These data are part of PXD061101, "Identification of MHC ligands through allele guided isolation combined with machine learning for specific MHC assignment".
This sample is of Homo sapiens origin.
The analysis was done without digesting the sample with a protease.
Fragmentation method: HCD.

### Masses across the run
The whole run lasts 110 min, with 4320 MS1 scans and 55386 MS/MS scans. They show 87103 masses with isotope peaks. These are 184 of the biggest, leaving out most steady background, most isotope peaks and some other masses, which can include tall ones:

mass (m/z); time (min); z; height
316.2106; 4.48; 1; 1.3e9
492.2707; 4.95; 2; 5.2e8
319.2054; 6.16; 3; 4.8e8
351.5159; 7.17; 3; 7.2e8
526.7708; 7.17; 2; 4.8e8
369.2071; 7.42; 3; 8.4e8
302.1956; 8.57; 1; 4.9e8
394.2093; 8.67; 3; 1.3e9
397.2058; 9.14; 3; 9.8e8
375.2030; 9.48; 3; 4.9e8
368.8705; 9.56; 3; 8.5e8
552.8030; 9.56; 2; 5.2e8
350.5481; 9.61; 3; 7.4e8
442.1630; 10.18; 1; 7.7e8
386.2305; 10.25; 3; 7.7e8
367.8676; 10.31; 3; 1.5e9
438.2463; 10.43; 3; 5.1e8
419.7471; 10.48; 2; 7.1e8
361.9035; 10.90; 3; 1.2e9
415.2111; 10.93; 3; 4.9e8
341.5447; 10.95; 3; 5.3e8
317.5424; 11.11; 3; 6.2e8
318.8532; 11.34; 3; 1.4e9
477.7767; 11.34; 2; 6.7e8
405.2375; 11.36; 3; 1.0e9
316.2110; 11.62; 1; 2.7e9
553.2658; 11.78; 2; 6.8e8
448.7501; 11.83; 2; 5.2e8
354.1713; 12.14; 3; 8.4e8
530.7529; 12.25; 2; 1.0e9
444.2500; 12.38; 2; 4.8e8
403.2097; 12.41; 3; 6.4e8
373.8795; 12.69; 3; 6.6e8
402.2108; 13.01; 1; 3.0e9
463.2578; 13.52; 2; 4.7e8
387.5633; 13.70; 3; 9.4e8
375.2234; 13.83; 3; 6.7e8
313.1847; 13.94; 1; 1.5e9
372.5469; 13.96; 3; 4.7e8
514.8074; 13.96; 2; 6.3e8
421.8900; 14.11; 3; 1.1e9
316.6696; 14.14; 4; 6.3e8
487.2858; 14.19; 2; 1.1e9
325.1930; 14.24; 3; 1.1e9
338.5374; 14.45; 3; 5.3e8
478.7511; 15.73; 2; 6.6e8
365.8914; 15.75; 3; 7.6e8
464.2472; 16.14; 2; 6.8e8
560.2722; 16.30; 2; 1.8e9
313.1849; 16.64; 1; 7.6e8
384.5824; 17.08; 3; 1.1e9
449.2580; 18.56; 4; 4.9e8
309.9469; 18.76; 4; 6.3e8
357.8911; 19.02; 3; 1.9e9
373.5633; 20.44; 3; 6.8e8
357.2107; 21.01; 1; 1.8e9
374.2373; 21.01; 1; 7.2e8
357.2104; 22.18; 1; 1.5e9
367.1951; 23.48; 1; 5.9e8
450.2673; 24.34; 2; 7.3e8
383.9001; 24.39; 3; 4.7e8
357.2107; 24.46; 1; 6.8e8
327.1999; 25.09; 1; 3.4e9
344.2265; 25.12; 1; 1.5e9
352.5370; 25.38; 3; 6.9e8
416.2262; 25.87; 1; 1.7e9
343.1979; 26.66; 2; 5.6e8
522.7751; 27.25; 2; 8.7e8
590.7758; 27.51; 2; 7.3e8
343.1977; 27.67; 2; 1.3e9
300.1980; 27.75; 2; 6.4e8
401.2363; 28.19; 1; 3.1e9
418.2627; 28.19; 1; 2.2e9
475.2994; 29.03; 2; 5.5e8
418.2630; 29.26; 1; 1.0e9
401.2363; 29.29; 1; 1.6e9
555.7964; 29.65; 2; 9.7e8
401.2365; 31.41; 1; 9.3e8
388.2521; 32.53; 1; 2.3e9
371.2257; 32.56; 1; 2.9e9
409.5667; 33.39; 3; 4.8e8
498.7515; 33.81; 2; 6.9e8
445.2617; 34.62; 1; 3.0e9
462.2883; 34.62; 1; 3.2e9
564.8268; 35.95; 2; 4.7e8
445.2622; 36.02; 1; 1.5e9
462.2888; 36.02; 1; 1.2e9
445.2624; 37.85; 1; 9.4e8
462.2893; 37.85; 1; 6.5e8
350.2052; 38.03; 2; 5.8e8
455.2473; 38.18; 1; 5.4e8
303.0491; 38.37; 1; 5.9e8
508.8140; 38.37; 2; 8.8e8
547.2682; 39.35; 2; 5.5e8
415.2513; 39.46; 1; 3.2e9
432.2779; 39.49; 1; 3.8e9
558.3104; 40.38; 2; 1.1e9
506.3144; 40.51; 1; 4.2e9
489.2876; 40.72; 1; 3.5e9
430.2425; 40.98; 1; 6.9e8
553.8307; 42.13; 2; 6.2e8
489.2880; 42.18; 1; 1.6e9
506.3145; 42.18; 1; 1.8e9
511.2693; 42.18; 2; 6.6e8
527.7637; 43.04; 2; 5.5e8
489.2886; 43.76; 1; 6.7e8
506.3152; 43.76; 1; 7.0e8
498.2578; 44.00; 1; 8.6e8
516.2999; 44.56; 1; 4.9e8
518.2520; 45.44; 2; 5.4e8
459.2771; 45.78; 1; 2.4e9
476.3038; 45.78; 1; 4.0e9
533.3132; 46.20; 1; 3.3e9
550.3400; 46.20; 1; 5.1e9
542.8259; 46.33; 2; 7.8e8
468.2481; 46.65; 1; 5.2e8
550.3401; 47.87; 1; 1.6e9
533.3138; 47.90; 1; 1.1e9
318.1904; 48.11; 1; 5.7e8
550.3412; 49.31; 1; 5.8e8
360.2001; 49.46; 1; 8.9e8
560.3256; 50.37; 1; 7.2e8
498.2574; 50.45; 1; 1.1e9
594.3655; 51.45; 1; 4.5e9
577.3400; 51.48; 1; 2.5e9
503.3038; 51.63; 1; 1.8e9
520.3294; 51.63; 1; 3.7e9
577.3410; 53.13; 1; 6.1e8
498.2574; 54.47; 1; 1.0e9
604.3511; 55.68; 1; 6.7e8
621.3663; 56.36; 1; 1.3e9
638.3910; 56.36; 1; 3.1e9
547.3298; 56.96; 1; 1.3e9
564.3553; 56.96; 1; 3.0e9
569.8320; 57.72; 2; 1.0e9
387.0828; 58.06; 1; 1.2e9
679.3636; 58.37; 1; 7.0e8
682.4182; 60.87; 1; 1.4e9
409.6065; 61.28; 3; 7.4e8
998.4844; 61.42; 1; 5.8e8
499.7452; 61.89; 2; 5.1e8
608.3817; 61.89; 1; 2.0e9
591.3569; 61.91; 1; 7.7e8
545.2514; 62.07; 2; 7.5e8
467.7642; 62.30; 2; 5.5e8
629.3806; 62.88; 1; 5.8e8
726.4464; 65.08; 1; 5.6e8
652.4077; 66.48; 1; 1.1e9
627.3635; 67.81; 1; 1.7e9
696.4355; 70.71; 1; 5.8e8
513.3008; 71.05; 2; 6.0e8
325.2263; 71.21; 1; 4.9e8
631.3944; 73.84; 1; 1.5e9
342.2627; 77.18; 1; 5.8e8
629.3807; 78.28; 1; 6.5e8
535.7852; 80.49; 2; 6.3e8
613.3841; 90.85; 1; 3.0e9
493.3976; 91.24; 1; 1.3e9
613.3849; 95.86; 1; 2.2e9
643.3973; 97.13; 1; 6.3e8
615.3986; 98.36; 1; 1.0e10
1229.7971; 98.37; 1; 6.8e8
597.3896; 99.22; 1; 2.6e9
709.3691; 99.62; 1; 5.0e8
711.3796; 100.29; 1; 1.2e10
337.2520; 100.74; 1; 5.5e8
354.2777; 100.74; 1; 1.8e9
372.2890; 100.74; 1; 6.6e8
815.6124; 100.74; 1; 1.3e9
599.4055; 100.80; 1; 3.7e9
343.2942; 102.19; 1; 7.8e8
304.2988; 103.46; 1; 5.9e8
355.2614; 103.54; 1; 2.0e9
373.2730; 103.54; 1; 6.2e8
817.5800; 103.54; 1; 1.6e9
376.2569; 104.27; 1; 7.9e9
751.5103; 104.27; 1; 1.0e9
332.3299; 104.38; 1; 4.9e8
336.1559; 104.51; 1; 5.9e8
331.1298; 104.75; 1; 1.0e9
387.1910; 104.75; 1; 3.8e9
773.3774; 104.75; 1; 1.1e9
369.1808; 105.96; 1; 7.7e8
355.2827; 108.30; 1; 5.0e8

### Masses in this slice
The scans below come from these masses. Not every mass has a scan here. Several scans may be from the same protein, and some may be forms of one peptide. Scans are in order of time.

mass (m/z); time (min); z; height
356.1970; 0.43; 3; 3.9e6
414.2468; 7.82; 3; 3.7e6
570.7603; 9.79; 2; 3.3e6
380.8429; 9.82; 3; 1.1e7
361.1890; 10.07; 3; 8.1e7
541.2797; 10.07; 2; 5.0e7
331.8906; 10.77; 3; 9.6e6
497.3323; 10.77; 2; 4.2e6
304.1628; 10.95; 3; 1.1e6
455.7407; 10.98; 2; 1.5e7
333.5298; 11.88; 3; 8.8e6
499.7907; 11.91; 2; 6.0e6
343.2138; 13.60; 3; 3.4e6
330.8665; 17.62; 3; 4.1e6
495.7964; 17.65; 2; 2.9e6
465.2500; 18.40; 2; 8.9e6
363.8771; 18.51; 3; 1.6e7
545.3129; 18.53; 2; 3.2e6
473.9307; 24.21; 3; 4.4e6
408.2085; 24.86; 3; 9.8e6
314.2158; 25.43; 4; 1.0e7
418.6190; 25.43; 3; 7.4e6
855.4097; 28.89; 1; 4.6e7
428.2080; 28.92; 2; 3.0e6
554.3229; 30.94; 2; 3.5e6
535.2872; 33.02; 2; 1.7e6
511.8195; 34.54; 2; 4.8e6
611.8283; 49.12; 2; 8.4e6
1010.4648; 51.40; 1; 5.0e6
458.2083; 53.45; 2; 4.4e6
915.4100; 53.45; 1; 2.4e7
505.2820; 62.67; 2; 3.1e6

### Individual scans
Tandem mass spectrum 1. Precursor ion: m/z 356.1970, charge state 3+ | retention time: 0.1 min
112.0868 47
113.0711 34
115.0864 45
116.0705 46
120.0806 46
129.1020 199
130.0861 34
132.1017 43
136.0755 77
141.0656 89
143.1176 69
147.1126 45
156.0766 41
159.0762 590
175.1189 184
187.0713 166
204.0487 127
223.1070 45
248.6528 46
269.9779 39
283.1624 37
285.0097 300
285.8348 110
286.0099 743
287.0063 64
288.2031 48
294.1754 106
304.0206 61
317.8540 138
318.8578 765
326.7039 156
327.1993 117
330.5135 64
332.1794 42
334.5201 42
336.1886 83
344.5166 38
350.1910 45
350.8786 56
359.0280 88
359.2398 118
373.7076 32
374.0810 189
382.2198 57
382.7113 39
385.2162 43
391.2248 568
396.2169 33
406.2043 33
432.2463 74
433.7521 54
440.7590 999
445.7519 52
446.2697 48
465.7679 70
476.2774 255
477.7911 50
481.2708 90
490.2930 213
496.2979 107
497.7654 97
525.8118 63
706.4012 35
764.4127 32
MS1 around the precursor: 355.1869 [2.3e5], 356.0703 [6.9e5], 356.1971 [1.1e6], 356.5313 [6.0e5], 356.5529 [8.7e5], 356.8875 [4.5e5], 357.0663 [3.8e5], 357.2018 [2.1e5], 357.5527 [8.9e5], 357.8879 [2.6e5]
Marked peaks: 175.1189 y1 +R; 288.2031 y2 +L; 359.2398 y3 +A; 496.2979 y4 +H; 248.6528 y4++; 326.7039 y5++ +R; 391.2248 y6++ +E; 440.7590 y7++ +V; 294.1754 y7+++; 476.2774 y8++ +A; 317.8540 y8+++; 187.0713 b2 +DA; 764.4127 y6-NH3; 382.2198 y6-H2O++; 382.7113 y6-NH3++; 432.2463 y7-NH3++; 159.0762 a2; 350.1910 precursor-H2O+++; 385.2162 int(VER); 112.0868 immonium R-NH3
Peptide matches:
#1 DAVERHALR (high, 99%)
Protein: Kelch-like protein 11 (KLHL11, Q9NVR0)

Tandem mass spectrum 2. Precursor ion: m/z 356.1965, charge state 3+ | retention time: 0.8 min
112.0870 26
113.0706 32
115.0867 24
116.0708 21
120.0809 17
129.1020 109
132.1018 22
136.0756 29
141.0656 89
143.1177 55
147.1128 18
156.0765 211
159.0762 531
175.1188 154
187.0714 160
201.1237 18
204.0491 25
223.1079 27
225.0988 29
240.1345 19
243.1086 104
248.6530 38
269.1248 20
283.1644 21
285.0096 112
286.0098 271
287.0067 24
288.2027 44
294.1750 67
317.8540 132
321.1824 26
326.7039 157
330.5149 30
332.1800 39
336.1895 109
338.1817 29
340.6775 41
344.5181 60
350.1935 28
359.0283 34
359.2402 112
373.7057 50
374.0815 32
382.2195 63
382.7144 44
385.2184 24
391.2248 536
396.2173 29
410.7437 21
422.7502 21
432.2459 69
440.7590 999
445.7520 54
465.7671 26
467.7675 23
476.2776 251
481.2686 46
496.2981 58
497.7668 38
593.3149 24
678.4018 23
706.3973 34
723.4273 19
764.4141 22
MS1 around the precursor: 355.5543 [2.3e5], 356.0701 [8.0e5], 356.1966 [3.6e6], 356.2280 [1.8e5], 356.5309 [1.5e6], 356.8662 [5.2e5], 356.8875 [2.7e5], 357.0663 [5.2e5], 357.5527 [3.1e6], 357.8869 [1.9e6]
Same precursor as scan 1. Shared peaks include that scan's y4, y4++, y5++, y6++, y7++, y7+++, y8++ and y8+++.
Marked peaks: 175.1188 y1 +R; 288.2027 y2 +L; 359.2402 y3 +A; 496.2981 y4 +H; 248.6530 y4++; 326.7039 y5++ +R; 391.2248 y6++ +E; 440.7590 y7++ +V; 294.1750 y7+++; 476.2776 y8++ +A; 317.8540 y8+++; 187.0714 b2 +DA; 764.4141 y6-NH3; 382.2195 y6-H2O++; 382.7144 y6-NH3++; 432.2459 y7-NH3++; 467.7675 y8-NH3++; 159.0762 a2; 350.1935 precursor-H2O+++; 385.2184 int(VER); 112.0870 immonium R-NH3
Peptide matches:
#1 DAVERHALR (high, 99%)
Protein: Kelch-like protein 11 (KLHL11, Q9NVR0)

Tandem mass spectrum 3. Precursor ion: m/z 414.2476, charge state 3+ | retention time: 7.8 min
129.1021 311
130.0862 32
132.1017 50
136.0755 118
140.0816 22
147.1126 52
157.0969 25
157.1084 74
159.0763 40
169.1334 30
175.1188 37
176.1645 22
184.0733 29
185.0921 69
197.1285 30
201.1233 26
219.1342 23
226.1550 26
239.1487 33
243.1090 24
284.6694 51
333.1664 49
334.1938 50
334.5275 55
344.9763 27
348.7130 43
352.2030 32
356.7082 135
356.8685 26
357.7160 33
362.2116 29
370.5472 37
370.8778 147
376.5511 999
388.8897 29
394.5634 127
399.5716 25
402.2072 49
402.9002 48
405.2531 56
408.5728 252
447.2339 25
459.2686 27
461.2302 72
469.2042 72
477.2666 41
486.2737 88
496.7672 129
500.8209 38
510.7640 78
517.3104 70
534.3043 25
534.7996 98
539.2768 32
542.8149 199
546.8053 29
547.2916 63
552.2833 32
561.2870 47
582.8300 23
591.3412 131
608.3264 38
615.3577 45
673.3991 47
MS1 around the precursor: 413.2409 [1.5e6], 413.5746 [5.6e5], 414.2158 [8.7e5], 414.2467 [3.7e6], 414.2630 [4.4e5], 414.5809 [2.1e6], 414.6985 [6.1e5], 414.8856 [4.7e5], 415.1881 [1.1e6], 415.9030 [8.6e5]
Marked peaks: 132.1017 y1 +L; 517.3104 y4 +TQR; 673.3991 y6 +GV; 542.8149 y10++; 362.2116 y10+++; 284.6694 b5++; 477.2666 b9++; 534.3043 y10-NH3++; 608.3264 b6-NH3; 546.8053 b10-NH3++; 408.5728 precursor-NH3+++
Peptide matches:
#1 RPASRGVTQRL (high, 99%)
Protein: Cytospin-B (SPECC1, Q5M775)

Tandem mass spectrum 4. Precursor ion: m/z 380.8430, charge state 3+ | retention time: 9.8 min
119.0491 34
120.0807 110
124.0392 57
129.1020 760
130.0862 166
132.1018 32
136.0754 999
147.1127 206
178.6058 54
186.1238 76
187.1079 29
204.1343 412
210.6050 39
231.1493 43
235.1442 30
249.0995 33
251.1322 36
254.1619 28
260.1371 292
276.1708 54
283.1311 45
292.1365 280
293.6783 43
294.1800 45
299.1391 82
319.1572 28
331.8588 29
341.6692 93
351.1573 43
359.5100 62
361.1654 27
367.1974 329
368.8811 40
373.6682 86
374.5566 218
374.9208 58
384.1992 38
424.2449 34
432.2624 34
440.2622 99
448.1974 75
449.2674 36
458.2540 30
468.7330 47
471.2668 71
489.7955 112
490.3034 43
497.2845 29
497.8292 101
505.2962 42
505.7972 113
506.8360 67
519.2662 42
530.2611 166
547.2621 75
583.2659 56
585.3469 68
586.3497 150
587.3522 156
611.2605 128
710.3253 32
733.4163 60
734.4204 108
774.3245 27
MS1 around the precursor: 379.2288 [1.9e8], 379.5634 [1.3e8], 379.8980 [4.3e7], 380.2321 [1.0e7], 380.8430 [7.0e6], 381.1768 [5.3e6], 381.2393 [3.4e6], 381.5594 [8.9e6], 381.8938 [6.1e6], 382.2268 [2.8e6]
Marked peaks: 147.1127 y1 +K; 204.1343 y2 +G; 367.1974 y3 +Y; 530.2611 y4 +Y; 468.7330 y7++ +RSY; 361.1654 b3 +GM(+15.99)R; 448.1974 b4 +S; 611.2605 b5 +Y; 774.3245 b6 +Y; 129.1020 y1-H2O; 130.0862 y1-NH3; 186.1238 y2-H2O; 187.1079 y2-NH3; 384.1992 b4-CH4SO; 547.2621 b5-CH4SO; 710.3253 b6-CH4SO; 583.2659 a5; 359.5100 precursor-CH4SO+++; 136.0754 immonium Y
Peptide matches:
#1 GM(+15.99)RSYYYGK (high, 99%)
Protein: Transmembrane protein 14B (TMEM14B, Q9NUH8) (or a close relative)

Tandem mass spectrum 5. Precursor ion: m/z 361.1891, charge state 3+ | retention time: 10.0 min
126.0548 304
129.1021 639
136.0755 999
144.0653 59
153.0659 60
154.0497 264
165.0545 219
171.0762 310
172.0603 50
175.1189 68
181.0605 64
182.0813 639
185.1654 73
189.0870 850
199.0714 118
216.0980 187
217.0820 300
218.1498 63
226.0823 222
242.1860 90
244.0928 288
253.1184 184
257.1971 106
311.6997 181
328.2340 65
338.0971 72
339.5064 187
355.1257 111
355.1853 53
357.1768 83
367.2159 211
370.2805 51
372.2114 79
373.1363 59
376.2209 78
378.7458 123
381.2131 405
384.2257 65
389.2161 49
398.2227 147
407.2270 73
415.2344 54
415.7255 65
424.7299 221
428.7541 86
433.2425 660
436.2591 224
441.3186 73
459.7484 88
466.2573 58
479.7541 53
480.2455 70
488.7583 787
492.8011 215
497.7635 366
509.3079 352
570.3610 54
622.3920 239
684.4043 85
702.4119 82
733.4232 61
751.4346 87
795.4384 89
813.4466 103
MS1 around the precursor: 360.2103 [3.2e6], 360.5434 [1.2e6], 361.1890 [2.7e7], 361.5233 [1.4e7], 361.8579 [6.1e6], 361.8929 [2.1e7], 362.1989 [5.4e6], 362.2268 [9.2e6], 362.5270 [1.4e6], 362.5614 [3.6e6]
Marked peaks: 182.0813 y1 +Y; 253.1184 y2 +A; 381.2131 y3 +K; 509.3079 y4 +K; 622.3920 y5 +L; 311.6997 y5++; 751.4346 y6 +E; 376.2209 y6++; 433.2425 y7++ +N; 497.7635 y8++ +E; 217.0820 b2 +SE; 733.4232 y6-H2O; 367.2159 y6-H2O++; 424.7299 y7-NH3++; 488.7583 y8-H2O++; 199.0714 b2-H2O; 189.0870 a2; 355.1853 precursor-H2O+++; 216.0980 int(EN-CO); 226.0823 int(EN-H2O); 242.1860 int(LK); 244.0928 int(EN); 257.1971 int(KK); 328.2340 int(KKA); 355.1257 int(ENE-H2O); 357.1768 int(NEL); 370.2805 int(LKK); 373.1363 int(ENE); 441.3186 int(LKKA); 136.0755 immonium Y
Peptide matches:
#1 SENELKKAY (high, 99%)
Protein: DnaJ homolog subfamily A member 2 (DNAJA2, O60884)

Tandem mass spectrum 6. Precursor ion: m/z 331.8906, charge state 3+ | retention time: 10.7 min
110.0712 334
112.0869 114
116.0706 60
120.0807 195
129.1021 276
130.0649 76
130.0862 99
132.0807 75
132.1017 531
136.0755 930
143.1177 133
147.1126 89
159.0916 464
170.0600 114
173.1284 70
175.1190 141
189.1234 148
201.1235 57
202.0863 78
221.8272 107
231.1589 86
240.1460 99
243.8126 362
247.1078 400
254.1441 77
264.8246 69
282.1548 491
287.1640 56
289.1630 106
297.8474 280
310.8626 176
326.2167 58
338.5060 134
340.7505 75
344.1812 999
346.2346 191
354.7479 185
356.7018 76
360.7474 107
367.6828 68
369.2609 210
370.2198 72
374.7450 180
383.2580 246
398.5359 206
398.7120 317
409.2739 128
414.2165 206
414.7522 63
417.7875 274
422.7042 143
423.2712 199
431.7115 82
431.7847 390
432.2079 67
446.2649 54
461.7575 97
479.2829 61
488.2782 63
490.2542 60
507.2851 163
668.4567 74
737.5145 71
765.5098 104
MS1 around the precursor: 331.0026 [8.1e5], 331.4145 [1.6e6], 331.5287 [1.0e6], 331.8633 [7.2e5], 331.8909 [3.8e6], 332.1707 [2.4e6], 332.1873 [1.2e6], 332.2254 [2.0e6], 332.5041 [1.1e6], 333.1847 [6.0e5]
Marked peaks: 132.1017 y1 +L; 189.1234 y2 +G; 354.7479 b6++; 431.7847 b8++ +PG; 346.2346 b6-NH3++; 423.2712 b8-NH3++; 326.2167 precursor-NH3+++; 112.0869 immonium R-NH3
Peptide matches:
#1 KVRKVPPGL (fairly high, 90%)
Protein: Transcription factor E2-alpha (TCF3, P15923) (or a close relative)

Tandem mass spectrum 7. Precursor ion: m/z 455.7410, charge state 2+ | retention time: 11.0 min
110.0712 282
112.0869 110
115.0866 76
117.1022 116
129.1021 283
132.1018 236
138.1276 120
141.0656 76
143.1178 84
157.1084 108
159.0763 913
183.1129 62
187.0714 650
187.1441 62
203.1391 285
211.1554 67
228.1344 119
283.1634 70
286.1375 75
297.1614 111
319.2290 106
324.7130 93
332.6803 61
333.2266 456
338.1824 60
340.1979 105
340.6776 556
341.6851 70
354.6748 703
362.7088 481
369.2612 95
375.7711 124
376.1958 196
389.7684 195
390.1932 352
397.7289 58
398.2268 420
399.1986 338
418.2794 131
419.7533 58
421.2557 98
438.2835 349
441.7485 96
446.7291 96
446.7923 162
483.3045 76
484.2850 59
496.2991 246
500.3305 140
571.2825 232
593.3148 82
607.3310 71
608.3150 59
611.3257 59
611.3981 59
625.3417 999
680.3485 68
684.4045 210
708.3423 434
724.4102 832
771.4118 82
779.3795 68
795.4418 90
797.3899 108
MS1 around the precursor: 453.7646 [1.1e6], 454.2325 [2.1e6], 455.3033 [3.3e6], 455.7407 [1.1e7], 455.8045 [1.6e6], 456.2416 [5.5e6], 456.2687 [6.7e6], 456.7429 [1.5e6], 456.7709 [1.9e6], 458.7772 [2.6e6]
Relative to scan 2, the neutral mass is about 156.10 Da lighter. The peaks in common include scan 2's b2. Moved by the same mass, divided by the ion's charge: scan 2's y2 to 132.1018 (y1 here), y3 to 203.1391 (y2 here), y4 to 340.1979 (y3 here), y7++ to 362.7088 (y6++ here), y8++ to 398.2268 (y7++ here).
Marked peaks: 132.1018 y1 +L; 203.1391 y2 +A; 340.1979 y3 +H; 496.2991 y4 +R; 625.3417 y5 +E; 724.4102 y6 +V; 362.7088 y6++; 795.4418 y7 +A; 398.2268 y7++; 187.0714 b2 +DA; 286.1375 b3 +V; 571.2825 b5 +ER; 708.3423 b6 +H; 354.6748 b6++; 779.3795 b7 +A; 390.1932 b7++; 607.3310 y5-H2O; 608.3150 y5-NH3; 159.0763 a2; 680.3485 a6; 110.0712 immonium H; 112.0869 immonium R-NH3
Peptide matches:
#1 DAVERHAL (high, 99%)
Protein: Kelch-like protein 11 (KLHL11, Q9NVR0)

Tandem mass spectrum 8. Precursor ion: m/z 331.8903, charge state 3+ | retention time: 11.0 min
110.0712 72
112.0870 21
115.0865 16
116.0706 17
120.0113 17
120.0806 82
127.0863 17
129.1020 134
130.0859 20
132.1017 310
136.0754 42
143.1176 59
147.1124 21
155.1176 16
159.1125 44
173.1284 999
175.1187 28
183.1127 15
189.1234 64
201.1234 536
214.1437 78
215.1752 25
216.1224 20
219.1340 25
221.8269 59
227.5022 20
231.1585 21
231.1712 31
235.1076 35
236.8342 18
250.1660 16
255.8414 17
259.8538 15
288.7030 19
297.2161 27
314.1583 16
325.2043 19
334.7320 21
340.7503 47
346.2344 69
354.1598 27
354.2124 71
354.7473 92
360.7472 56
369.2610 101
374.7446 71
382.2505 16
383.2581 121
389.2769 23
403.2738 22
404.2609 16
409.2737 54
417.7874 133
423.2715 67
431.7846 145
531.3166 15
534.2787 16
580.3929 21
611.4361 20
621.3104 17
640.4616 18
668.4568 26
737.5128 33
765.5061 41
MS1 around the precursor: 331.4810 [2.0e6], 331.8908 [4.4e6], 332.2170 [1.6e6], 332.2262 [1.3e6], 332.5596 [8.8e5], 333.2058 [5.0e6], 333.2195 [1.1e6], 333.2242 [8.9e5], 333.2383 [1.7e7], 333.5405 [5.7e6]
The same precursor as scan 6 and at about the same time. The peaks in common include that scan's b6++, b8++, y1 and y2.
Marked peaks: 132.1017 y1 +L; 189.1234 y2 +G; 611.4361 b5; 354.7473 b6++ +P; 403.2738 b7++ +P; 431.7846 b8++ +G; 297.2161 b5-H2O++; 346.2344 b6-NH3++; 423.2715 b8-NH3++; 112.0870 immonium R-NH3
Peptide matches:
#1 KVRKVPPGL (high, 99%)
Protein: Transcription factor E2-alpha (TCF3, P15923) (or a close relative)

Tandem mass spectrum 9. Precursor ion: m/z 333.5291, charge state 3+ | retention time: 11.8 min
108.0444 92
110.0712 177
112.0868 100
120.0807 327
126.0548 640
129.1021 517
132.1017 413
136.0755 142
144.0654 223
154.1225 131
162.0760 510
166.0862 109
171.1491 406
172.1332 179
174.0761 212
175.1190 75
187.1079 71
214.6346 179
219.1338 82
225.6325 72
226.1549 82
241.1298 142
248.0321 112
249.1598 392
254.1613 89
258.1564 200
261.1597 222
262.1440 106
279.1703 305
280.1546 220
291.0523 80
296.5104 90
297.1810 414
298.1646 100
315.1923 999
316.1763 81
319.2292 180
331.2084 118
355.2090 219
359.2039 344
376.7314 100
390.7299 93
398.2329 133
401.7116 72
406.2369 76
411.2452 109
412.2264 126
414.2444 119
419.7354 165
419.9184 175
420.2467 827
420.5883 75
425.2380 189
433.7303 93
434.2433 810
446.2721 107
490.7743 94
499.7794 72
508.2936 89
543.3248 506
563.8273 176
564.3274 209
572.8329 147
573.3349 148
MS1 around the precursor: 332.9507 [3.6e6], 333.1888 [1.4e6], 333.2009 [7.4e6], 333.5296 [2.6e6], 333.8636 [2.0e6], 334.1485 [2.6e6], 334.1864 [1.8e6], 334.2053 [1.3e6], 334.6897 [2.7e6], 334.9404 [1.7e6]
Marked peaks: 132.1017 y1 +L; 219.1338 y2 +S; 446.2721 y4 +RA; 543.3248 y5 +P; 258.1564 b2 +TR; 359.2039 b3 +T; 355.2090 b6++ +PPR; 390.7299 b7++ +A; 434.2433 b8++ +S; 214.6346 y4-H2O++; 241.1298 b2-NH3; 425.2380 b8-H2O++; 331.2084 a3; 112.0868 immonium R-NH3
Peptide matches:
#1 TRTPPRASL (high, 99%)
Protein: Uncharacterized protein DKFZp434B061 (Q9UF83)

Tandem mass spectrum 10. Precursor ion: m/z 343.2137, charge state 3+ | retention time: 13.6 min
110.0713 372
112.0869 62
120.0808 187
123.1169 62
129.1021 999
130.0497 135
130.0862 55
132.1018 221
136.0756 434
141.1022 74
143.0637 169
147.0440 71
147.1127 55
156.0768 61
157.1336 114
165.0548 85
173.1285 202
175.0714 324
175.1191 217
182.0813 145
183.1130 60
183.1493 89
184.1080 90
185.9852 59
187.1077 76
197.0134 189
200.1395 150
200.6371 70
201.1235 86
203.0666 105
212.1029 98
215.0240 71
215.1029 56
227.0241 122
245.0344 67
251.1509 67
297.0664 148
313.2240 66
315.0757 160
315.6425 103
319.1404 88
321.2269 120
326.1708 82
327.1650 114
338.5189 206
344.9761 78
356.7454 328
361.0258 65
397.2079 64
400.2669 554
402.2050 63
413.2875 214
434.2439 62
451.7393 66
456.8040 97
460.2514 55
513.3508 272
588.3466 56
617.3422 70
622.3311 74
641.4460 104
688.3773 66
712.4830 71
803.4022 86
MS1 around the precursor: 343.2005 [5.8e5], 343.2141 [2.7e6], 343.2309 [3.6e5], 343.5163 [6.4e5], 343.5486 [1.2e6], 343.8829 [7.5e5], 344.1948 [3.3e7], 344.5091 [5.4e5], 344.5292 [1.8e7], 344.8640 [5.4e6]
Marked peaks: 175.1191 y1 +R; 400.2669 y3 +PK; 200.6371 y3++; 513.3508 y4 +I; 641.4460 y5 +K; 321.2269 y5++; 712.4830 y6 +A; 356.7454 y6++; 413.2875 y7++ +L; 456.8040 y8++ +S; 203.0666 b2 +DS; 175.0714 a2; 313.2240 int(LAK); 112.0869 immonium R-NH3
Peptide matches:
#1 DSLAKIPKR (high, 99%)
Protein: Histone deacetylase 8 (HDAC8, Q9BY41)

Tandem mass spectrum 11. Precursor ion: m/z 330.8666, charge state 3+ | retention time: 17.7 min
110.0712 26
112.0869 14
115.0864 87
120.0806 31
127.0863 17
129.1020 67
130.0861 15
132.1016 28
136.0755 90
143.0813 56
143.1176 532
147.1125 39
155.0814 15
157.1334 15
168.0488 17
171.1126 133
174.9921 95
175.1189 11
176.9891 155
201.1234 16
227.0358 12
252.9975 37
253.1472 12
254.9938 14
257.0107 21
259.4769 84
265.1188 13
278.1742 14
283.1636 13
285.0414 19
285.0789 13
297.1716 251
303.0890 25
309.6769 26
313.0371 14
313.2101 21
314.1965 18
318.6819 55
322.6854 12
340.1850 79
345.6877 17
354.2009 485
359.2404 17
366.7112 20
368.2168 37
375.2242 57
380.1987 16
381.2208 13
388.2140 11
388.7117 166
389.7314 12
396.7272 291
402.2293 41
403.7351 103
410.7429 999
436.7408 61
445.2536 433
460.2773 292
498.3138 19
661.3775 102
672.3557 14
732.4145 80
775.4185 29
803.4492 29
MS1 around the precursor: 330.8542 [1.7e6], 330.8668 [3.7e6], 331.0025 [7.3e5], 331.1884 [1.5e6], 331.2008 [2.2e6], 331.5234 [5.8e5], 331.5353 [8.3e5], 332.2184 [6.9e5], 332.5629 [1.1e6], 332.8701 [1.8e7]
Marked peaks: 132.1016 y1 +L; 359.2404 y3 +RA; 375.2242 y6++ +AYR; 410.7429 y7++ +A; 460.2773 y8++ +V; 171.1126 b2 +AV; 498.3138 y4-NH3; 661.3775 y5-NH3; 732.4145 y6-NH3; 366.7112 y6-NH3++; 803.4492 y7-NH3; 402.2293 y7-NH3++; 143.1176 a2; 115.0864 int(AA-CO); 143.0813 int(AA); 313.2101 int(RR); 112.0869 immonium R-NH3; 136.0755 immonium Y
Peptide matches:
#1 AVAAYRRAL (high, 99%)
Protein: Peroxisomal targeting signal 1 receptor (PEX5, P50542)

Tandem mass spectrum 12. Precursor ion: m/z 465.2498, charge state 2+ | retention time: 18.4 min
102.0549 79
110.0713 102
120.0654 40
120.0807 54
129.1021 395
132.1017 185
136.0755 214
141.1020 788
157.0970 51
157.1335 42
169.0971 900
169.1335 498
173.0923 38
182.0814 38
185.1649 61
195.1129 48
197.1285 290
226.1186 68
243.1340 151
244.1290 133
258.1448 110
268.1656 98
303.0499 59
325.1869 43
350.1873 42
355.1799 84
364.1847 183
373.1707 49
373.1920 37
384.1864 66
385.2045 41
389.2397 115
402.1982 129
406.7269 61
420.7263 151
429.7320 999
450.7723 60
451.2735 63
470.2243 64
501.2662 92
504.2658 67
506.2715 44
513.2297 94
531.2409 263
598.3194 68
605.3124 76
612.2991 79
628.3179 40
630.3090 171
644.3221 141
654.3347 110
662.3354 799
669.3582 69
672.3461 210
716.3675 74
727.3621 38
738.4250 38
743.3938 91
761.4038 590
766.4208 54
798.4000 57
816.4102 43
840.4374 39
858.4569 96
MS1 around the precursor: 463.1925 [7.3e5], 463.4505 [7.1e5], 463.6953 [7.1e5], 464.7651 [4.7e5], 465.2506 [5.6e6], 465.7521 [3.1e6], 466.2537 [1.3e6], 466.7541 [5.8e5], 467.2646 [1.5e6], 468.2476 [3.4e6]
Marked peaks: 132.1017 y1 +L; 389.2397 y3 +KE; 504.2658 y4 +D; 605.3124 y5 +T; 662.3354 y6 +G; 761.4038 y7 +V; 858.4569 y8 +P; 429.7320 y8++; 169.0971 b2 +AP; 268.1656 b3 +V; 325.1869 b4 +G; 669.3582 b7 +TDK; 798.4000 b8 +E; 243.1340 y2-H2O; 644.3221 y6-H2O; 743.3938 y7-H2O; 420.7263 y8-H2O++; 141.1020 a2; 129.1021 int(VG-CO); 157.0970 int(VG); 169.1335 int(PV-CO); 197.1285 int(PV); 244.1290 int(DK); 258.1448 int(KE); 373.1707 int(DKE); 402.1982 int(GTDK); 470.2243 int(PVGTD); 598.3194 int(PVGTDK); 102.0549 immonium E
Peptide matches:
#1 APVGTDKEL (high, 99%)
Protein: Transcription factor E2-alpha (TCF3, P15923)

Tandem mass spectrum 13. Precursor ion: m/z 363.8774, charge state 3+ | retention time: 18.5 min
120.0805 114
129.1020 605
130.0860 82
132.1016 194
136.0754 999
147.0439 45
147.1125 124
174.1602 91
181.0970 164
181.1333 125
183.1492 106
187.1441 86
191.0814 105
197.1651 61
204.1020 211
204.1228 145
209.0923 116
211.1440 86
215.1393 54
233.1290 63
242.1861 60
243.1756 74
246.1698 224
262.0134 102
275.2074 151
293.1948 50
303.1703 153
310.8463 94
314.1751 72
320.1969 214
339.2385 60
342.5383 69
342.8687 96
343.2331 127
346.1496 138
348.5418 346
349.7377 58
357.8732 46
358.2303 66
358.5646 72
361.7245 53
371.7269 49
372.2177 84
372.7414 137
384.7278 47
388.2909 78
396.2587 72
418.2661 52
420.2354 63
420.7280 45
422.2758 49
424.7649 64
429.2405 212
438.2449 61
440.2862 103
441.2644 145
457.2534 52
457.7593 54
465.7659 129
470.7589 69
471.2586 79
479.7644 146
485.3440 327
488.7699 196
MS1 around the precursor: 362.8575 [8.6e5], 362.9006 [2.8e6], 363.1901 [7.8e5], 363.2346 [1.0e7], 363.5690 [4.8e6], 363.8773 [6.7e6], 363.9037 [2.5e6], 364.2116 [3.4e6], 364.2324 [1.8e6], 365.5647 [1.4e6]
Marked peaks: 132.1016 y1 +L; 372.7414 y6++; 441.2644 y7++ +H; 209.0923 b2 +(-17.03)-QP; 346.1496 b3 +H; 372.2177 b6++ +LRK; 429.2405 b7++ +N; 479.7644 b8++ +T; 215.1393 y2-H2O; 191.0814 b2-H2O; 420.2354 b7-H2O++; 420.7280 b7-NH3++; 470.7589 b8-H2O++; 471.2586 b8-NH3++; 181.0970 a2; 357.8732 precursor-H2O+++
Peptide matches:
#1 (-17.03)-QPHLRKNTL (high, 99%)
Protein: E3 ubiquitin-protein ligase RNF135 (RNF135, Q8IUD6)

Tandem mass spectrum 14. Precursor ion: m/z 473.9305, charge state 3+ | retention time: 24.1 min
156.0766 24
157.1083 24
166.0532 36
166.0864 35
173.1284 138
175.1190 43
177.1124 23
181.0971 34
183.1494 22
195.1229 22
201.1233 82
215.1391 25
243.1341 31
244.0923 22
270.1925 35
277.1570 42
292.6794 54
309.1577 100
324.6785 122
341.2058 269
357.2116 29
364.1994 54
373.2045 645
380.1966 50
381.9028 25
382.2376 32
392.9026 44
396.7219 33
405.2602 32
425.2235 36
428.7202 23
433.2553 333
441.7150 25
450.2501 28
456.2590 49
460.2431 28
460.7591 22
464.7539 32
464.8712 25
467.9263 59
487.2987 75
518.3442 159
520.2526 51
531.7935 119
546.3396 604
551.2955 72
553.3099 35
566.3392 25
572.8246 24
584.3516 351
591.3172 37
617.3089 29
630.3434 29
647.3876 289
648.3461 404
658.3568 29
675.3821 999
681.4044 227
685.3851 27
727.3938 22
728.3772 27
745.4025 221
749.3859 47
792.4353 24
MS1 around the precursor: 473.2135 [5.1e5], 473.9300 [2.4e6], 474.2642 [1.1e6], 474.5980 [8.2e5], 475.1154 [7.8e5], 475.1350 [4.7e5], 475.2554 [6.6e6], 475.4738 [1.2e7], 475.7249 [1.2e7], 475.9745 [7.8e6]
Marked peaks: 450.2501 y3 +M(+15.99)RK; 551.2955 y4 +T; 648.3461 y5 +P; 324.6785 y5++; 745.4025 y6 +P; 373.2045 y6++; 270.1925 b2 +RI; 433.2553 b3 +Y; 546.3396 b4 +L; 675.3821 b5 +E; 487.2987 y4-CH4SO; 584.3516 y5-CH4SO; 630.3434 y5-H2O; 292.6794 y5-CH4SO++; 681.4044 y6-CH4SO; 727.3938 y6-H2O; 728.3772 y6-NH3; 341.2058 y6-CH4SO++; 364.1994 y6-H2O++; 428.7202 y7-H2O++; 658.3568 b5-NH3; 405.2602 a3; 518.3442 a4; 647.3876 a5; 467.9263 precursor-H2O+++; 215.1391 int(LE-CO); 243.1341 int(LE); 277.1570 int(IY)
Peptide matches:
#1 RIYLEPPTM(+15.99)RK (high, 99%)
Protein: Golgi phosphoprotein 3-like (GOLPH3L, Q9H4A5)

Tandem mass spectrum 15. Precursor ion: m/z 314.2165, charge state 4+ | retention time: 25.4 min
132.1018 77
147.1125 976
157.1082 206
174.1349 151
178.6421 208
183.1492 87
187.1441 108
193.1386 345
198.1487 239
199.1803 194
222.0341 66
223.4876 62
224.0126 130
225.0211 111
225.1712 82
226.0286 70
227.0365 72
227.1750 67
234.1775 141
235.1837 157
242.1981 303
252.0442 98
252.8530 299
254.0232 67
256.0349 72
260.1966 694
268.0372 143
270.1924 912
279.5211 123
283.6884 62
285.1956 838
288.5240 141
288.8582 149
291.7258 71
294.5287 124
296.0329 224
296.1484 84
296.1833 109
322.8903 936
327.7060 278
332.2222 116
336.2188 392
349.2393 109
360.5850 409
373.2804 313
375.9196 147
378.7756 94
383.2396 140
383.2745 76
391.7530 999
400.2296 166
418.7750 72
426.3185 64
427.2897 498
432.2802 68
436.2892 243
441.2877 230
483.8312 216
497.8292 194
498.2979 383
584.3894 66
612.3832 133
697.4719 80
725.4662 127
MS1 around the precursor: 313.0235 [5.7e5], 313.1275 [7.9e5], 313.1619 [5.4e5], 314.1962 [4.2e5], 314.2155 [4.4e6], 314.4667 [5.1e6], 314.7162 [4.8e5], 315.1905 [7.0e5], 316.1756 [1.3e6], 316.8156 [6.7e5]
Marked peaks: 147.1125 y1 +K; 260.1966 y2 +L; 373.2804 y3 +L; 187.1441 y3++; 378.7756 y6++ +RKV; 252.8530 y6+++; 436.2892 y7++ +D; 270.1924 b2 +RL; 383.2745 b3 +L; 498.2979 b4 +D; 327.7060 b5++ +R; 391.7530 b6++ +K; 441.2877 b7++ +V; 294.5287 b7+++; 497.8292 b8++ +L; 332.2222 b8+++; 483.8312 y8-H2O++; 383.2396 b6-NH3++; 432.2802 b7-H2O++; 242.1981 a2; 199.1803 int(LL-CO); 227.1750 int(LL); 400.2296 int(DRK)
Peptide matches:
#1 RLLDRKVLLK (high, 99%)
Protein: Golgi phosphoprotein 3-like (GOLPH3L, Q9H4A5)

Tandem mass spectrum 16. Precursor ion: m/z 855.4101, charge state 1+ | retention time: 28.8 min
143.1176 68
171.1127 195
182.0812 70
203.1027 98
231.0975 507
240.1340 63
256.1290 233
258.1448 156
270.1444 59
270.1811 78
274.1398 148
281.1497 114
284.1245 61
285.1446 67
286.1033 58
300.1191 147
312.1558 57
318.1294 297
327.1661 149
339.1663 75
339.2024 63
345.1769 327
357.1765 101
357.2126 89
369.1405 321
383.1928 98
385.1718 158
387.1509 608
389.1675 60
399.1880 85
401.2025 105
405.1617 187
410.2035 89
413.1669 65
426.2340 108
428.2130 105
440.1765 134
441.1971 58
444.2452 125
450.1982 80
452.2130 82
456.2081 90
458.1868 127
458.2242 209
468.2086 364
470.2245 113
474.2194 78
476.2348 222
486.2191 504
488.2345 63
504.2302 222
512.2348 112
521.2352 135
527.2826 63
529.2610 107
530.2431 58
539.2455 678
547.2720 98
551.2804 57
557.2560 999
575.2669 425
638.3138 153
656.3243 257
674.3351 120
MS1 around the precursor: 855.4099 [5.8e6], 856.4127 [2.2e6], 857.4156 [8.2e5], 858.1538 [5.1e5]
Marked peaks: 182.0812 y1 +Y; 281.1497 y2 +V; 231.0975 b2 +TE; 318.1294 b3 +S; 405.1617 b4 +S; 504.2302 b5 +V; 575.2669 b6 +A; 674.3351 b7 +V; 387.1509 b4-H2O; 486.2191 b5-H2O; 557.2560 b6-H2O; 656.3243 b7-H2O; 203.1027 a2; 476.2348 a5; 547.2720 a6; 143.1176 int(VA-CO); 171.1127 int(VA); 240.1340 int(SVA-H2O); 256.1290 int(SSV-H2O); 258.1448 int(SVA); 270.1811 int(VAV); 274.1398 int(SSV); 345.1769 int(SSVA); 357.2126 int(SVAV)
Peptide matches:
#1 TESSVAVY (fairly high, 95%)
Protein: Asparagine--tRNA ligase, cytoplasmic (NARS1, O43776)

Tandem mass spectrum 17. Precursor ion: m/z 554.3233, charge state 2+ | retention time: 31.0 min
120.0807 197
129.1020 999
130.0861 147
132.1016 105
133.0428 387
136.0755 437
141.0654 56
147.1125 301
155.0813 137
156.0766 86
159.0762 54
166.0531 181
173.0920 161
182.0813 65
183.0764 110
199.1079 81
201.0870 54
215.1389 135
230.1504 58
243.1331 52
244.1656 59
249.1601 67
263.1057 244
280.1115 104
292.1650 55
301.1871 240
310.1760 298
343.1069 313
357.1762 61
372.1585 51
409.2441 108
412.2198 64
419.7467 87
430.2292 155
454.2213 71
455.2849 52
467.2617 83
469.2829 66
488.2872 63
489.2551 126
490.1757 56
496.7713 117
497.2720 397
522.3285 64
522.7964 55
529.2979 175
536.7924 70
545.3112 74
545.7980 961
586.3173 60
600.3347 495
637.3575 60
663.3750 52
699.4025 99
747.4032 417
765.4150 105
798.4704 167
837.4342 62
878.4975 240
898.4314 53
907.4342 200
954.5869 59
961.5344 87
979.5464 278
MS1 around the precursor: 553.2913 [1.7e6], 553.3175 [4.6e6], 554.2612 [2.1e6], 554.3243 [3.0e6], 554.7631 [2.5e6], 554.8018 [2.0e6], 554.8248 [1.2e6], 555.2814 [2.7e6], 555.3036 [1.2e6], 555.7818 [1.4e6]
Marked peaks: 147.1125 y1 +K; 310.1760 y2 +Y; 409.2441 y3 +V; 522.3285 y4 +I; 637.3575 y5 +D; 765.4150 y6 +Q; 878.4975 y7 +L; 979.5464 y8 +T; 230.1504 b2 +KT; 586.3173 b5 +LQD; 699.4025 b6 +I; 798.4704 b7 +V; 961.5344 b8 +Y; 129.1020 y1-H2O; 130.0861 y1-NH3; 292.1650 y2-H2O; 747.4032 y6-H2O; 357.1762 int(LQD); 136.0755 immonium Y
Peptide matches:
#1 KTLQDIVYK (high, 99%)
Protein: Polycomb complex protein BMI-1 (BMI1, P35226) (or a close relative)

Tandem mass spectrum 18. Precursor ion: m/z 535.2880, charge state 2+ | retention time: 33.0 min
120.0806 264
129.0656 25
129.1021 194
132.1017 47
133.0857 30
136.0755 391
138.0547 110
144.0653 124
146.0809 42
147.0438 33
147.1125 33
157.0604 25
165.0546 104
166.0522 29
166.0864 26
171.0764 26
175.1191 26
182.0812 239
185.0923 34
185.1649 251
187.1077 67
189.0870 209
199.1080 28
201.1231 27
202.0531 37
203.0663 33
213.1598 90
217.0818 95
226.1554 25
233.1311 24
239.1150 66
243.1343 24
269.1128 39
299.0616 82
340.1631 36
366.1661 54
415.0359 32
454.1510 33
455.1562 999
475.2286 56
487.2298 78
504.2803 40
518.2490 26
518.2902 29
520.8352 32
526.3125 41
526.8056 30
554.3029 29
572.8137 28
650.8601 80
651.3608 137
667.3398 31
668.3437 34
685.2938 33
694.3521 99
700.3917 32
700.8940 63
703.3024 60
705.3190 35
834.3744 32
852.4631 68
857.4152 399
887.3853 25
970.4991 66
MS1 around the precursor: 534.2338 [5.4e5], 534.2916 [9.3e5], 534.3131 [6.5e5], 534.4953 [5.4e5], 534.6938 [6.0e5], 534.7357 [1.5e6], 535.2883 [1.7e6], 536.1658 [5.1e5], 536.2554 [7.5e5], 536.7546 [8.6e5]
Marked peaks: 182.0812 y1 +Y; 694.3521 y6; 857.4152 y7 +Y; 970.4991 y8 +L; 213.1598 b2 +VL; 185.1649 a2; 136.0755 immonium Y
Peptide matches:
#1 VLYSRAPTY (low, 55%)
#2 VLYLVHYY (very low, 25%)
#3 another sequence or form (very low, 20%)
Protein: Cytokine receptor-like factor 3 (CRLF3, Q8IUI8), if the peptide is right

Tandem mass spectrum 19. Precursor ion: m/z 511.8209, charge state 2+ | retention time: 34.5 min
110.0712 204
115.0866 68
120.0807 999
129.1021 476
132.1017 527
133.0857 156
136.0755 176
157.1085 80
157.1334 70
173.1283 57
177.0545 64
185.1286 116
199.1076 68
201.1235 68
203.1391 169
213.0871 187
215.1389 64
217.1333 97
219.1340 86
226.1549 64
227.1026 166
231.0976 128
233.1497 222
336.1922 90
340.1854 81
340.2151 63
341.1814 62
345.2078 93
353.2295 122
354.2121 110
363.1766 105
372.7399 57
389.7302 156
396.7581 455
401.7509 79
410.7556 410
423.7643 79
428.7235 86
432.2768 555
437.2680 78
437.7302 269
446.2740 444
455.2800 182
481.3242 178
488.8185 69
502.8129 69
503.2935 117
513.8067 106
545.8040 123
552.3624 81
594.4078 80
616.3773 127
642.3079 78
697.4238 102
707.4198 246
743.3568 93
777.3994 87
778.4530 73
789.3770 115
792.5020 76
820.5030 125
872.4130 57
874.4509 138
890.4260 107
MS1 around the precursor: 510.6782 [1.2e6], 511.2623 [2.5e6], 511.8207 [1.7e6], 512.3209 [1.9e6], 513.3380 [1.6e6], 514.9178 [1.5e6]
Marked peaks: 132.1017 y1 +L; 203.1391 y2 +A; 353.2295 b3 +RPV; 481.3242 b4 +K; 707.4198 b6 +PE; 354.2121 b6++; 820.5030 b7 +L; 410.7556 b7++; 446.2740 b8++ +A; 185.1286 y2-H2O; 345.2078 b6-H2O++; 401.7509 b7-H2O++; 437.2680 b8-H2O++; 502.8129 precursor-H2O++; 340.1854 int(PEL)
Peptide matches:
#1 RPVKPELAL (high, 99%)
Protein: Condensin-2 complex subunit G2 (NCAPG2, Q86XI2)

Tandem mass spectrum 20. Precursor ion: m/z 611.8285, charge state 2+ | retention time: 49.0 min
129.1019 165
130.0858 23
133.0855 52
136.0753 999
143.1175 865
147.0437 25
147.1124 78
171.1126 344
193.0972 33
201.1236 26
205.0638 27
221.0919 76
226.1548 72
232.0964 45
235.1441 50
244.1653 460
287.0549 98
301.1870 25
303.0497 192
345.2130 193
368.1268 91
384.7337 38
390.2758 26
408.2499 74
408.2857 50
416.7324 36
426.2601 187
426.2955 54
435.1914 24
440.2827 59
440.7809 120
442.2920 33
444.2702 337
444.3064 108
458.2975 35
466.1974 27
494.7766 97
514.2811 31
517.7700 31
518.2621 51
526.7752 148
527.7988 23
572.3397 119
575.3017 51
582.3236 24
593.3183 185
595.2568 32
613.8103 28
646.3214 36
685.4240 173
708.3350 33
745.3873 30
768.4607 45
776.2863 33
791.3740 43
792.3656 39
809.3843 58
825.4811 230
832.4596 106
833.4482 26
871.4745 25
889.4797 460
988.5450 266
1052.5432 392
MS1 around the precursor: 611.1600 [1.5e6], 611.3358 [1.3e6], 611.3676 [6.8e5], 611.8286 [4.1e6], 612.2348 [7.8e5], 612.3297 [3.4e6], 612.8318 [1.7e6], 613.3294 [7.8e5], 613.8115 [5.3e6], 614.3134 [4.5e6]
Marked peaks: 147.1124 y1 +K; 244.1653 y2 +P; 345.2130 y3 +T; 458.2975 y4 +L; 572.3397 y5 +N; 685.4240 y6 +L; 832.4596 y7 +M(+15.99); 416.7324 y7++; 889.4797 y8 +G; 1052.5432 y9 +Y; 526.7752 y9++; 171.1126 b2 +AV; 129.1019 y1-H2O; 130.0858 y1-NH3; 226.1548 y2-H2O; 440.2827 y4-H2O; 768.4607 y7-CH4SO; 384.7337 y7-CH4SO++; 825.4811 y8-CH4SO; 871.4745 y8-H2O; 988.5450 y9-CH4SO; 494.7766 y9-CH4SO++; 517.7700 y9-H2O++; 518.2621 y9-NH3++; 143.1175 a2; 193.0972 int(YG-CO); 205.0638 int(GM(+15.99)); 221.0919 int(YG); 368.1268 int(YGM(+15.99)); 136.0753 immonium Y
Peptide matches:
#1 AVYGM(+15.99)LNLTPK (high, 99%)
Protein: Asparagine--tRNA ligase, cytoplasmic (NARS1, O43776)

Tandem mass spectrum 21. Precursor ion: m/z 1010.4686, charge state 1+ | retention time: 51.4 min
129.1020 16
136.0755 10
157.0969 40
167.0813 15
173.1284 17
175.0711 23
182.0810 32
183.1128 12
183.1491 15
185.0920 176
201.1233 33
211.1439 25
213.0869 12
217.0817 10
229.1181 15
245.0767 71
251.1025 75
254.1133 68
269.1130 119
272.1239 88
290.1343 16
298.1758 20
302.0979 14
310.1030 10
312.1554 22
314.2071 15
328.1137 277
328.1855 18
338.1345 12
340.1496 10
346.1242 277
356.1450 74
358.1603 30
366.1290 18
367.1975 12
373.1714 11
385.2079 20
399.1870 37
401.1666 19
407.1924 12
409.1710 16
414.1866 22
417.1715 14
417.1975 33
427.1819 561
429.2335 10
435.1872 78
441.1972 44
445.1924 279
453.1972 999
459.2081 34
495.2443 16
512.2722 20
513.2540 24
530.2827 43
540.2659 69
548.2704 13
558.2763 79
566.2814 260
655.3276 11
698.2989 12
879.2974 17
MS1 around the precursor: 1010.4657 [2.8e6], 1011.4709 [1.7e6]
Marked peaks: 182.0810 y1 +Y; 269.1130 y2 +S; 356.1450 y3 +S; 453.1972 y4 +P; 566.2814 y5 +L; 245.0767 b2 +DE; 346.1242 b3 +T; 445.1924 b4 +V; 558.2763 b5 +L; 655.3276 b6 +P; 251.1025 y2-H2O; 338.1345 y3-H2O; 435.1872 y4-H2O; 548.2704 y5-H2O; 427.1819 b4-H2O; 540.2659 b5-H2O; 217.0817 a2; 417.1975 a4; 530.2827 a5; 157.0969 int(PS-CO); 167.0813 int(PS-H2O); 173.1284 int(TV-CO); 175.0711 int(SS); 183.1128 int(TV-H2O); 183.1491 int(LP-CO); 185.0920 int(PS); 201.1233 int(TV); 211.1439 int(LP); 254.1133 int(PSS-H2O); 272.1239 int(PSS); 298.1758 int(LPS); 314.2071 int(TVL); 385.2079 int(LPSS); 136.0755 immonium Y
Peptide matches:
#1 DETVLPSSY (high, 99%)
Protein: Ras GTPase-activating protein 4 (RASA4, O43374) (or a close relative)

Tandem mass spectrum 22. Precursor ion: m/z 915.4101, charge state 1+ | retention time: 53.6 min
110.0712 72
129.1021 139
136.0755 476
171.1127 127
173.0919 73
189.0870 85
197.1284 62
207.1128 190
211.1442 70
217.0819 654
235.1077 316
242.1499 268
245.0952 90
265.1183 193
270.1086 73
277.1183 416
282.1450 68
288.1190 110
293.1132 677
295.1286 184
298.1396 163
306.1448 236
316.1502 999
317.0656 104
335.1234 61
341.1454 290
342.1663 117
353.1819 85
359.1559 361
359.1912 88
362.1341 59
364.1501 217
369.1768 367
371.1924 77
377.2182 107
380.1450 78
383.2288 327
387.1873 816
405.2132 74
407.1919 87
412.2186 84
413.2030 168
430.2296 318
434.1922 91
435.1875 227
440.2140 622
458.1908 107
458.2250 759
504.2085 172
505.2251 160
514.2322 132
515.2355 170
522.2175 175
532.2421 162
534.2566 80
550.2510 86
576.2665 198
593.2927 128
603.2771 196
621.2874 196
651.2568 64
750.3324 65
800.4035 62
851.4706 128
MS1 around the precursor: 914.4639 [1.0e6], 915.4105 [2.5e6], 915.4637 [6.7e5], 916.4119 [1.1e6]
Marked peaks: 295.1286 y2 +EF; 458.1908 y3 +Y; 217.0819 b2 +SE; 316.1502 b3 +V; 387.1873 b4 +A; 458.2250 b5 +A; 621.2874 b6 +Y; 750.3324 b7 +E; 277.1183 y2-H2O; 369.1768 b4-H2O; 440.2140 b5-H2O; 603.2771 b6-H2O; 189.0870 a2; 359.1912 a4; 430.2296 a5; 593.2927 a6; 171.1127 int(VA); 207.1128 int(AY-CO); 235.1077 int(AY); 242.1499 int(VAA); 265.1183 int(YE-CO); 293.1132 int(YE); 306.1448 int(AAY); 364.1501 int(AYE); 371.1924 int(EVAA); 405.2132 int(VAAY); 435.1875 int(AAYE); 136.0755 immonium Y
Peptide matches:
#1 SEVAAYEF (high, 98%)
Protein: Developmentally-regulated GTP-binding protein 1 (DRG1, Q9Y295)

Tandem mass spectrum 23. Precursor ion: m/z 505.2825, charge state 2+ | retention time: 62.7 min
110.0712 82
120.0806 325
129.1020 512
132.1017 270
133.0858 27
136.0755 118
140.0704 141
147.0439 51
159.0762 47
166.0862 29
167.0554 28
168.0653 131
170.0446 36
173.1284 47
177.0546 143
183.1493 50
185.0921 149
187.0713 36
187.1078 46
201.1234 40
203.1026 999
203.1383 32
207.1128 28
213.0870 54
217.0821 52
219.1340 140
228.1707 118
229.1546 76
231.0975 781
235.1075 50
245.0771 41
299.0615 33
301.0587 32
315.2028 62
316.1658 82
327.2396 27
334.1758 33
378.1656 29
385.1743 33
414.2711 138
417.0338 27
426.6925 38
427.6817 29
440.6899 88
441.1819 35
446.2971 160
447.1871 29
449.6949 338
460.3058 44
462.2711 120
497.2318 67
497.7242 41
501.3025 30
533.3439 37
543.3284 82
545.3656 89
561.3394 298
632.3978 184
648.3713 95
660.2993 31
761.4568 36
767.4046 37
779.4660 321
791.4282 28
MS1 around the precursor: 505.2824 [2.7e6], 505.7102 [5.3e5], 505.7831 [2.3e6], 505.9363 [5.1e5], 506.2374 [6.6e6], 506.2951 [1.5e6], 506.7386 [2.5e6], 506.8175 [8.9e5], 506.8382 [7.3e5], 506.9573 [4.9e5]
Marked peaks: 132.1017 y1 +L; 219.1340 y2 +S; 446.2971 y4 +KV; 545.3656 y5 +V; 632.3978 y6 +S; 779.4660 y7 +F; 231.0975 b2 +TE; 378.1656 b3 +F; 791.4282 b7; 201.1234 y2-H2O; 761.4568 y7-H2O; 213.0870 b2-H2O; 447.1871 b4-H2O; 203.1026 a2; 187.1078 int(SV); 207.1128 int(FS-CO); 228.1707 int(VK); 235.1075 int(FS); 315.2028 int(SVK); 316.1658 int(FSV-H2O); 327.2396 int(VKV); 334.1758 int(FSV); 414.2711 int(SVKV); 462.2711 int(FSVK); 120.0806 immonium F
Peptide matches:
#1 TEFSVKVSL (high, 99%)
Protein: Kinesin-like protein KIF11 (KIF11, P52732)

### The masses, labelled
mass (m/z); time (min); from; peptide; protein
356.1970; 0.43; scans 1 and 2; DAVERHALR; KLHL11
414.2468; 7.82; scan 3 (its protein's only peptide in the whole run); RPASRGVTQRL; SPECC1 (rests on one peptide)
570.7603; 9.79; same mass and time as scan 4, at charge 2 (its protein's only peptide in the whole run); GM(+15.99)RSYYYGK; TMEM14B (or a close relative) (rests on one peptide)
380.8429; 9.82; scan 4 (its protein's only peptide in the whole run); GM(+15.99)RSYYYGK; TMEM14B (or a close relative) (rests on one peptide)
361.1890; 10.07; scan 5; SENELKKAY; DNAJA2
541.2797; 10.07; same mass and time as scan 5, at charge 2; SENELKKAY; DNAJA2
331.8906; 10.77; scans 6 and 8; KVRKVPPGL; TCF3 (or a close relative)
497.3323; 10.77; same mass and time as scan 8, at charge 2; KVRKVPPGL; TCF3 (or a close relative)
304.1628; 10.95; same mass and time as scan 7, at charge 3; DAVERHAL; KLHL11
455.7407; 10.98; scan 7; DAVERHAL; KLHL11
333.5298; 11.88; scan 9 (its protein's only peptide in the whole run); TRTPPRASL; Uncharacterized protein DKFZp434B061 (Q9UF83) (rests on one peptide)
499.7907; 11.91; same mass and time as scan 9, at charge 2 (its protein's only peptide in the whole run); TRTPPRASL; Uncharacterized protein DKFZp434B061 (Q9UF83) (rests on one peptide)
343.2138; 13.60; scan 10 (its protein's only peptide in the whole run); DSLAKIPKR; HDAC8 (rests on one peptide)
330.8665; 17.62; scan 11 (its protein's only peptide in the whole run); AVAAYRRAL; PEX5 (rests on one peptide)
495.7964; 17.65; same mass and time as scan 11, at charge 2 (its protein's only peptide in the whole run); AVAAYRRAL; PEX5 (rests on one peptide)
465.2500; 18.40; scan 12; APVGTDKEL; TCF3
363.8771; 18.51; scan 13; (-17.03)-QPHLRKNTL; RNF135
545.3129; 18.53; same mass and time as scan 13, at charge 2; (-17.03)-QPHLRKNTL; RNF135
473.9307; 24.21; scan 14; RIYLEPPTM(+15.99)RK; GOLPH3L
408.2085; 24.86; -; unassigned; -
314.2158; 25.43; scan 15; RLLDRKVLLK; GOLPH3L
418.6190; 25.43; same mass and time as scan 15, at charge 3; RLLDRKVLLK; GOLPH3L
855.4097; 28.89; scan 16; TESSVAVY; NARS1
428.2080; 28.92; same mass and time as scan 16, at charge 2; TESSVAVY; NARS1
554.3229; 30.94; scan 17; KTLQDIVYK; BMI1 (or a close relative)
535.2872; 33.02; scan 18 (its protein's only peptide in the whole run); VLYSRAPTY (uncertain); CRLF3, if the peptide is right (rests on one peptide)
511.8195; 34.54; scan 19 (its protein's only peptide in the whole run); RPVKPELAL; NCAPG2 (rests on one peptide)
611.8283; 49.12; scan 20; AVYGM(+15.99)LNLTPK; NARS1
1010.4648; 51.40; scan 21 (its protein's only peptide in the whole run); DETVLPSSY; RASA4 (or a close relative) (rests on one peptide)
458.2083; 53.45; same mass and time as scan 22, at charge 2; SEVAAYEF; DRG1
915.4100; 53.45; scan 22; SEVAAYEF; DRG1
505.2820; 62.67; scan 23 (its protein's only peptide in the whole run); TEFSVKVSL; KIF11 (rests on one peptide)

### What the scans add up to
- Scans 1, 2 and 7: 2 peptides of Kelch-like protein 11 (KLHL11, Q9NVR0). These scans cover residues 324-332 of its 708 residues.
- Scans 6, 8 and 12: 2 peptides of Transcription factor E2-alpha (TCF3, P15923). These scans cover residues 8-16 and 172-180 of its 654 residues. 1 of the peptides could also come from a close relative.
- Scans 14 and 15: 2 peptides of Golgi phosphoprotein 3-like (GOLPH3L, Q9H4A5). These scans cover residues 88-98 and 100-109 of its 285 residues.
- Scans 16 and 20: 2 peptides of Asparagine--tRNA ligase, cytoplasmic (NARS1, O43776). These scans cover residues 175-190 of its 548 residues.